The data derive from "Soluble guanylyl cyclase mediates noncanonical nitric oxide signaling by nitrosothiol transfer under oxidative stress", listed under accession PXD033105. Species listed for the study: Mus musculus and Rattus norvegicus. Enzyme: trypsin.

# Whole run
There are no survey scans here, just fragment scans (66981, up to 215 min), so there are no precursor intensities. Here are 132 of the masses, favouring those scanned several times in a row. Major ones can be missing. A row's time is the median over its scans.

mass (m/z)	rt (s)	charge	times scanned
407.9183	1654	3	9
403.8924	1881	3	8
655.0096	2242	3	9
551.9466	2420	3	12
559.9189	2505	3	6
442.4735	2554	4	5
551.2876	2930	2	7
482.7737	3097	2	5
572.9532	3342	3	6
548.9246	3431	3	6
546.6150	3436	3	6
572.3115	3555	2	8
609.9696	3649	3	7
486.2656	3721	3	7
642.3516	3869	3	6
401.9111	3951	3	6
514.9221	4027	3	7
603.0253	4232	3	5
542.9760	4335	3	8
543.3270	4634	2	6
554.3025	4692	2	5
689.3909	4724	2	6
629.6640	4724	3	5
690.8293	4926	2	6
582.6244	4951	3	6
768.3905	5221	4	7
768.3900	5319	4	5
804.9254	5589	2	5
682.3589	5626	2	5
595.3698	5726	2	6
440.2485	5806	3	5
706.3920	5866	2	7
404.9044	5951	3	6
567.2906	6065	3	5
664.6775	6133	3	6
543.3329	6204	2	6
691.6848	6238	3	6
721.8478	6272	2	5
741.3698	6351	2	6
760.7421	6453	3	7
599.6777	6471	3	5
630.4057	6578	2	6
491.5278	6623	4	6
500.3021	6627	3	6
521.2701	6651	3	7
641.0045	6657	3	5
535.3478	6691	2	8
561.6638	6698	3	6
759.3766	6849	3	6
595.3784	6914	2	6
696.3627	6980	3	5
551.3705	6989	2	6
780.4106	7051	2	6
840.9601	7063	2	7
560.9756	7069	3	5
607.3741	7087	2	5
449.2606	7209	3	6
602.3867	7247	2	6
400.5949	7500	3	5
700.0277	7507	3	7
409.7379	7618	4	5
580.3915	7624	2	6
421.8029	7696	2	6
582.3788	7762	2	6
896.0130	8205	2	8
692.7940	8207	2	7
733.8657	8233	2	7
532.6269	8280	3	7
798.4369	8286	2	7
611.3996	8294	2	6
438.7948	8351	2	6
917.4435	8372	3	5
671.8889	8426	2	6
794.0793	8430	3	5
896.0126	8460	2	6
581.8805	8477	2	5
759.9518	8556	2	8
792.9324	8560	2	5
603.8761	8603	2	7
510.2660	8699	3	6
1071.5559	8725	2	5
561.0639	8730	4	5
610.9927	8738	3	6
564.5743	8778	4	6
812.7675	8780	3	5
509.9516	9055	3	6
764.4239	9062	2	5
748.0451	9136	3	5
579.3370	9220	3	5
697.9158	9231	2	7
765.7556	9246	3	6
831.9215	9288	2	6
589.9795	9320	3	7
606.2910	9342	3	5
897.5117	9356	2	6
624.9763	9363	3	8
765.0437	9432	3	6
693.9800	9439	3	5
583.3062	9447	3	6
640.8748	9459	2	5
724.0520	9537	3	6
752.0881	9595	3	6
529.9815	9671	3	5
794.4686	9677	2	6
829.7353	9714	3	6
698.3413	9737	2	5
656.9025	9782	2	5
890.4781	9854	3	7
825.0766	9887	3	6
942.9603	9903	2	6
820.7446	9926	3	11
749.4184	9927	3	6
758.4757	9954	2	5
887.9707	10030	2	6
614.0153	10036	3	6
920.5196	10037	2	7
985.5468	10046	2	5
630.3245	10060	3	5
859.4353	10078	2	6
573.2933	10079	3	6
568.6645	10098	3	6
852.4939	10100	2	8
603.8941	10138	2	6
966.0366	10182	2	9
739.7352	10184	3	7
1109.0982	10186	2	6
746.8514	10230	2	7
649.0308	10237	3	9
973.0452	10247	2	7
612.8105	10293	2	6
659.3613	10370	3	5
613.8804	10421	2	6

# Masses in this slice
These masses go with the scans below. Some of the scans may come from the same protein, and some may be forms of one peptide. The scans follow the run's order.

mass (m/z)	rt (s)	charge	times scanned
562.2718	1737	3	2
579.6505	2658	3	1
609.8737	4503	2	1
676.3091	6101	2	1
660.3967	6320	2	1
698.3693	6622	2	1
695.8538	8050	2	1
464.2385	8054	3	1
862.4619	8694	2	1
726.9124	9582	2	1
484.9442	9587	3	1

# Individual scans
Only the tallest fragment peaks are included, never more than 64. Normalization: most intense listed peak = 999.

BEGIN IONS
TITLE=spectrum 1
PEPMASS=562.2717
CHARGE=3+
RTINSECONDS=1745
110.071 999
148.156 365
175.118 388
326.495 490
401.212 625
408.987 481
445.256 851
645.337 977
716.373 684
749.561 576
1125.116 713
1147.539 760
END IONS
Peak identities: 175.12 is y1 +R; 401.21 is y3 +PE; 445.26 is b2 +(tmt)-SQ; 645.34 is b4 +AE; 716.37 is b5 +A; 1147.54 is b9; 110.07 is imm H
Candidate: (tmt)-SQAEASESQHPER
ID confidence: 99%
Source protein: Serum response factor-binding protein 1 (Srfbp1, Q66H19, Rattus norvegicus)

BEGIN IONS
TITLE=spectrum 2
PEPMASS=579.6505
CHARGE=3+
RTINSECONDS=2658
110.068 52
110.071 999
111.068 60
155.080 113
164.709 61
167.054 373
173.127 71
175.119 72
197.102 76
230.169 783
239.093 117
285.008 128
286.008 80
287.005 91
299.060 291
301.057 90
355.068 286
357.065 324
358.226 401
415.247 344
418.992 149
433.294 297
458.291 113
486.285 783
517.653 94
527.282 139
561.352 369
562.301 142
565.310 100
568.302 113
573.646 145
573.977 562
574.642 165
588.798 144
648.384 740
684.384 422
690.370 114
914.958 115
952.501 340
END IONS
Peak identities: 433.29 is y2 +GK(tmt); 561.35 is y3 +Q; 648.38 is y4 +S; 527.28 is y8++; 358.23 is b1 +(tmt)-Q; 415.25 is b2 +G; 486.29 is b3 +A; 684.38 is b5 +PT; 952.50 is b8 +PGN; 588.80 is b10++ +HS; 458.29 is a3; 573.65 is prec-H2O+++; 573.98 is prec-NH3+++; 155.08 is internal-PG; 110.07 is imm H; 230.17 is tag ion
Candidate: (tmt)-QGAPTPGNHSQGK(tmt)
ID confidence: 99%
Source protein: Serum response factor-binding protein 1 (Srfbp1, Q66H19, Rattus norvegicus)

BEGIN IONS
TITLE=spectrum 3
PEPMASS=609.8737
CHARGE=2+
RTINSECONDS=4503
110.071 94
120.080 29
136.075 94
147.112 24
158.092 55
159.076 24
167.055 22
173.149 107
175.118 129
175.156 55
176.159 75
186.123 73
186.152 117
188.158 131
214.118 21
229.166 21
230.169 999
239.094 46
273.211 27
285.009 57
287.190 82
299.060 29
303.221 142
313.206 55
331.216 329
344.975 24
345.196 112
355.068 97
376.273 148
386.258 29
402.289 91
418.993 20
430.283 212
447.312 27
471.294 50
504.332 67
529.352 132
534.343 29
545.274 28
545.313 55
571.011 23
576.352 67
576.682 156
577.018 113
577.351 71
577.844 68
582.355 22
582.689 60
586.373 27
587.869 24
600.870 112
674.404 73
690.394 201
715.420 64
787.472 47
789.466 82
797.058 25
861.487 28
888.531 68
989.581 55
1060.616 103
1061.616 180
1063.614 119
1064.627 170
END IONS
Peak identities: 376.27 is y1 +K(tmt); 504.33 is y2 +Q; 690.39 is y4 +GE; 789.47 is y5 +V; 888.53 is y6 +V; 331.22 is b1 +(tmt)-T; 430.28 is b2 +V; 529.35 is b3 +V; 586.37 is b4 +G; 715.42 is b5 +E; 303.22 is a1; 402.29 is a2; 600.87 is prec-H2O++; 230.17 is tag ion
Candidate: (tmt)-TVVGEQK(tmt)
ID confidence: 99%
Source protein: Serum response factor-binding protein 1 (Srfbp1, Q66H19, Rattus norvegicus)

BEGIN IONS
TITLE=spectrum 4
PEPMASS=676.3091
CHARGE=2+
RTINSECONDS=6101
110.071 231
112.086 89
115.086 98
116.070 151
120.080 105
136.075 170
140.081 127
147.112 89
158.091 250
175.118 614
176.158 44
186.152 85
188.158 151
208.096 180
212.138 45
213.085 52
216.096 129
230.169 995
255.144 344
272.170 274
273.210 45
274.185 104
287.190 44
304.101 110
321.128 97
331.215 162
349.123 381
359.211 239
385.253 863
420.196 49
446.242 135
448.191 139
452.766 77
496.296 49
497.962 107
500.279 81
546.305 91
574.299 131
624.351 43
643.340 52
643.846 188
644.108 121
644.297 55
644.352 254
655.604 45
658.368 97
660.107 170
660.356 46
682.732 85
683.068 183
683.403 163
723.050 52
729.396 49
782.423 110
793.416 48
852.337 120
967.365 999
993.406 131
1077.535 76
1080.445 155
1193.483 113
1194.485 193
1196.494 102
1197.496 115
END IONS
Peak identities: 175.12 is y1 +R; 272.17 is y2 +P; 385.25 is y3 +I; 500.28 is y4 +D; 993.41 is y8; 359.21 is b1 +(tmt)-E; 446.24 is b2 +S; 574.30 is b3 +Q; 852.34 is b5 +C(mmts)E; 967.37 is b6 +D; 1080.45 is b7 +I; 158.09 is y1-NH3; 255.14 is y2-NH3; 331.22 is a1; 546.31 is a3; 216.10 is internal-SQ; 112.09 is imm R-NH3; 230.17 is tag ion
Candidate: (tmt)-ESQC(mmts)EDIPR
ID confidence: 99%
Source protein: Serum response factor-binding protein 1 (Srfbp1, Q66H19, Rattus norvegicus)

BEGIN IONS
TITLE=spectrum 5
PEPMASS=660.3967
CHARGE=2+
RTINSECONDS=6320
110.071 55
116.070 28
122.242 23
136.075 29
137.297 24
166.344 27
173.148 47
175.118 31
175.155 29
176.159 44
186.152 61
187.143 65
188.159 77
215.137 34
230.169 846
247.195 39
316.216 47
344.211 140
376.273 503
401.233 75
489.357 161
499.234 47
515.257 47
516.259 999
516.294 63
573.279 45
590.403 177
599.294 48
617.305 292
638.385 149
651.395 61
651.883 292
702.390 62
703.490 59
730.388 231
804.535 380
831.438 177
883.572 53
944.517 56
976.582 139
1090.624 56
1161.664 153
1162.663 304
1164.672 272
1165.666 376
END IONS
Peak identities: 376.27 is y1 +K(tmt); 489.36 is y2 +I; 590.40 is y3 +T; 703.49 is y4 +I; 804.54 is y5 +T; 976.58 is y7 +GD; 344.21 is b1 +(tmt)-N; 401.23 is b2 +G; 516.26 is b3 +D; 617.31 is b4 +T; 730.39 is b5 +I; 831.44 is b6 +T; 944.52 is b7 +I; 499.23 is b3-NH3; 599.29 is b4-H2O; 316.22 is a1; 702.39 is a5; 651.40 is prec-H2O++; 651.88 is prec-NH3++; 187.14 is internal-TI-CO; 215.14 is internal-TI; 230.17 is tag ion
Candidate: (tmt)-NGDTITIK(tmt)
ID confidence: 99%
Source protein: Fatty acid-binding protein, heart (Fabp3, P07483, Rattus norvegicus)

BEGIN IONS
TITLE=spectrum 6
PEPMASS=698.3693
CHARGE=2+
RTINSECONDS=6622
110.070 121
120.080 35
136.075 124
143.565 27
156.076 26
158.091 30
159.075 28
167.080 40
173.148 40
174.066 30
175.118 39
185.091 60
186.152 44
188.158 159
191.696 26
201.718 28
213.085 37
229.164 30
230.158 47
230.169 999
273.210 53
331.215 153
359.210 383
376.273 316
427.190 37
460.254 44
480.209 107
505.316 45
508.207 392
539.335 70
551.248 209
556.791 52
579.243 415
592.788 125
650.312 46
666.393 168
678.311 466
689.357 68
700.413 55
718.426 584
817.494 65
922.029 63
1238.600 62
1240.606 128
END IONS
Peak identities: 376.27 is y1 +K(tmt); 718.43 is y5; 817.49 is y6 +V; 359.21 is b1 +(tmt)-E; 508.21 is b2 +C(mmts); 579.24 is b3 +A; 678.31 is b4 +V; 700.41 is y5-H2O; 331.22 is a1; 480.21 is a2; 551.25 is a3; 650.31 is a4; 689.36 is prec-H2O++; 159.08 is internal-SA; 167.08 is internal-PS-H2O; 185.09 is internal-PS; 230.17 is tag ion
Candidate: (tmt)-EC(mmts)AVPSSAK(tmt)
ID confidence: 99%
Source protein: Serum response factor-binding protein 1 (Srfbp1, Q66H19, Rattus norvegicus)

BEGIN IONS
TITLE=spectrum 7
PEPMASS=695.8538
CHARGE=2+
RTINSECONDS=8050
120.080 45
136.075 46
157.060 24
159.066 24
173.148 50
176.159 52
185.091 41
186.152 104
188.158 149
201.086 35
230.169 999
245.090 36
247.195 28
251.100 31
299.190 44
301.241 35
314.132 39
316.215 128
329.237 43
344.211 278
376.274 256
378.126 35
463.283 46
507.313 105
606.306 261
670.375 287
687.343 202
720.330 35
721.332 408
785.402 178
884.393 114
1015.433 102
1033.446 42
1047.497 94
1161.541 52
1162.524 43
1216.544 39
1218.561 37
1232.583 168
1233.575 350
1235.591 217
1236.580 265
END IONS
Peak identities: 376.27 is y1 +K(tmt); 507.31 is y2 +M; 670.38 is y3 +Y; 785.40 is y4 +D; 1047.50 is y6 +FD; 344.21 is b1 +(tmt)-N; 606.31 is b3 +FD; 721.33 is b4 +D; 884.39 is b5 +Y; 1015.43 is b6 +M; 316.22 is a1; 463.28 is a2; 687.34 is prec-NH3++; 378.13 is internal-FDD; 120.08 is imm F; 136.08 is imm Y; 230.17 is tag ion
Candidate: (tmt)-NFDDYMK(tmt)
ID confidence: 99%
Source protein: Fatty acid-binding protein, heart (Fabp3, P07483, Rattus norvegicus) (or a close relative)

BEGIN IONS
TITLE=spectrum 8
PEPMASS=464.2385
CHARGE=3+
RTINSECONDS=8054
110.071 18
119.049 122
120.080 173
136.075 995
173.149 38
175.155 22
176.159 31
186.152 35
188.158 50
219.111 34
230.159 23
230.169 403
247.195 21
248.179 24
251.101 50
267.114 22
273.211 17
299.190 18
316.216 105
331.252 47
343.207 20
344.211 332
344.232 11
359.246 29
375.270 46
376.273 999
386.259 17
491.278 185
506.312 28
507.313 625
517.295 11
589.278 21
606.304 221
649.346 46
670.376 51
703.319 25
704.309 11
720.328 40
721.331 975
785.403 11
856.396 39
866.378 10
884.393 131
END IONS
Same neutral mass as scan 7, in a different charge state and at about the same time. The peaks in common include that scan's b1, b3, b4, b5, y1, y2, y3 and y4.
Peak identities: 376.27 is y1 +K(tmt); 507.31 is y2 +M; 670.38 is y3 +Y; 785.40 is y4 +D; 344.21 is b1 +(tmt)-N; 491.28 is b2 +F; 606.30 is b3 +D; 721.33 is b4 +D; 884.39 is b5 +Y; 359.25 is y1-NH3; 589.28 is b3-NH3; 703.32 is b4-H2O; 704.31 is b4-NH3; 866.38 is b5-H2O; 316.22 is a1; 856.40 is a5; 120.08 is imm F; 136.08 is imm Y; 230.17 is tag ion
Candidate: (tmt)-NFDDYMK(tmt)
ID confidence: 99%
Source protein: Fatty acid-binding protein, heart (Fabp3, P07483, Rattus norvegicus) (or a close relative)

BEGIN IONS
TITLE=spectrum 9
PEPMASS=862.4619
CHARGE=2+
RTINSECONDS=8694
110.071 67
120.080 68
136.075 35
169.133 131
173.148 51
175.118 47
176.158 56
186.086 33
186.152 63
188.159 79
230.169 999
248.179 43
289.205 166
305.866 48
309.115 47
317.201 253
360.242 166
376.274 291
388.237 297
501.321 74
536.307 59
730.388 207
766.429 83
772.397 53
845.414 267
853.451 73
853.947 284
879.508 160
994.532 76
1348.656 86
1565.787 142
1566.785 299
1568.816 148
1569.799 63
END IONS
Peak identities: 376.27 is y1 +K(tmt); 766.43 is y4 +NFE; 879.51 is y5 +I; 994.53 is y6 +D; 317.20 is b1 +(tmt)-S; 388.24 is b2 +A; 501.32 is b3 +L; 730.39 is b5 +ND; 845.41 is b6 +D; 1348.66 is b10; 289.21 is a1; 360.24 is a2; 853.45 is prec-H2O++; 853.95 is prec-NH3++; 120.08 is imm F; 230.17 is tag ion
Candidate: (tmt)-SALNDDINFEK(tmt)
ID confidence: 99%
Source protein: Serum response factor-binding protein 1 (Srfbp1, Q66H19, Rattus norvegicus)

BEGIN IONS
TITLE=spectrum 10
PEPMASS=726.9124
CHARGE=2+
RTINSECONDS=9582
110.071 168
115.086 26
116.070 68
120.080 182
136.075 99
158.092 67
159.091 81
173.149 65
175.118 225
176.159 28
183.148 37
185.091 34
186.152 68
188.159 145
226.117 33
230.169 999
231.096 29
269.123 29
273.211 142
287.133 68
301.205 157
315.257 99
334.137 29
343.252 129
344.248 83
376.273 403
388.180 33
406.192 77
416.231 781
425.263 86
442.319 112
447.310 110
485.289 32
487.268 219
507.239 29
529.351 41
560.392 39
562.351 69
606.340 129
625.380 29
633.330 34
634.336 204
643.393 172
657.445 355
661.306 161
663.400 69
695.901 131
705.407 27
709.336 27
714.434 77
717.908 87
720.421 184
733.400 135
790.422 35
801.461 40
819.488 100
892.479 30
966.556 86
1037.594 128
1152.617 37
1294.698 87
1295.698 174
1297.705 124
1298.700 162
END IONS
Peak identities: 376.27 is y1 +K(tmt); 562.35 is y2 +W; 663.40 is y3 +T; 720.42 is y4 +G; 819.49 is y5 +V; 966.56 is y6 +F; 1037.59 is y7 +A; 1152.62 is y8 +D; 301.21 is b1 +(tmt)-A; 416.23 is b2 +D; 487.27 is b3 +A; 634.34 is b4 +F; 733.40 is b5 +V; 790.42 is b6 +G; 273.21 is a1; 606.34 is a4; 705.41 is a5; 717.91 is prec-H2O++; 334.14 is internal-DAF; 120.08 is imm F; 159.09 is imm W; 230.17 is tag ion
Candidate: (tmt)-ADAFVGTWK(tmt)
ID confidence: 99%
Source protein: Fatty acid-binding protein, heart (Fabp3, P07483, Rattus norvegicus)

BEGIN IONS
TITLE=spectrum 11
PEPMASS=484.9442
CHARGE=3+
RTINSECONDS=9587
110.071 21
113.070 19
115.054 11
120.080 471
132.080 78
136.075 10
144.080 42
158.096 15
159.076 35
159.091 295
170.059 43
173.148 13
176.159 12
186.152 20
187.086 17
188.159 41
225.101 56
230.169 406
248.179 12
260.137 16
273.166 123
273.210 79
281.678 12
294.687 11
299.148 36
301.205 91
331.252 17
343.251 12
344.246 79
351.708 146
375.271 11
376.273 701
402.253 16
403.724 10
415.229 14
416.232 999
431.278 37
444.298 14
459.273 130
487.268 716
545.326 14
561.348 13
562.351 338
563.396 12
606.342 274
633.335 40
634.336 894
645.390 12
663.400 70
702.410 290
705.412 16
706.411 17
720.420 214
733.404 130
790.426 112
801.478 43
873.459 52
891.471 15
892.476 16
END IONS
Same neutral mass as scan 10, at another charge and at about the same time. The peaks in common include scan 10's b3, b4, b5, b6, y1, y2, y3 and y4.
Peak identities: 376.27 is y1 +K(tmt); 562.35 is y2 +W; 281.68 is y2++; 663.40 is y3 +T; 720.42 is y4 +G; 301.21 is b1 +(tmt)-A; 416.23 is b2 +D; 487.27 is b3 +A; 634.34 is b4 +F; 733.40 is b5 +V; 790.43 is b6 +G; 891.47 is b7 +T; 545.33 is y2-NH3; 273.17 is y2-NH3++; 645.39 is y3-H2O; 702.41 is y4-H2O; 351.71 is y4-H2O++; 801.48 is y5-H2O; 873.46 is b7-H2O; 273.21 is a1; 459.27 is a3; 606.34 is a4; 705.41 is a5; 159.08 is internal-GT; 120.08 is imm F; 159.09 is imm W; 230.17 is tag ion; 892.48 is b7 isotope
Candidate: (tmt)-ADAFVGTWK(tmt)
ID confidence: 99%
Source protein: Fatty acid-binding protein, heart (Fabp3, P07483, Rattus norvegicus)

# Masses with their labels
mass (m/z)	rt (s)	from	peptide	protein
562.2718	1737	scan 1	(tmt)-SQAEASESQHPER	Srfbp1
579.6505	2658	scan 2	(tmt)-QGAPTPGNHSQGK(tmt)	Srfbp1
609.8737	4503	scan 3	(tmt)-TVVGEQK(tmt)	Srfbp1
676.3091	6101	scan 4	(tmt)-ESQC(mmts)EDIPR	Srfbp1
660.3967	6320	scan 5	(tmt)-NGDTITIK(tmt)	Fabp3
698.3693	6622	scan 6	(tmt)-EC(mmts)AVPSSAK(tmt)	Srfbp1
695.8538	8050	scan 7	(tmt)-NFDDYMK(tmt)	Fabp3 (or a close relative)
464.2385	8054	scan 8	(tmt)-NFDDYMK(tmt)	Fabp3 (or a close relative)
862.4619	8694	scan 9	(tmt)-SALNDDINFEK(tmt)	Srfbp1
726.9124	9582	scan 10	(tmt)-ADAFVGTWK(tmt)	Fabp3
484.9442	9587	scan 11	(tmt)-ADAFVGTWK(tmt)	Fabp3

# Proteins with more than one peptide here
- Scans 1, 2, 3, 4, 6 and 9: 6 peptides of Serum response factor-binding protein 1 (Srfbp1, Q66H19, Rattus norvegicus). These scans cover residues 86-96, 152-180, 231-243 and 310-318 of its 442 residues.
- Scans 5, 7, 8, 10 and 11: 3 peptides of Fatty acid-binding protein, heart (Fabp3, P07483, Rattus norvegicus). These scans cover residues 2-10, 16-22 and 46-53 of its 133 residues. 1 of the peptides could also come from a close relative.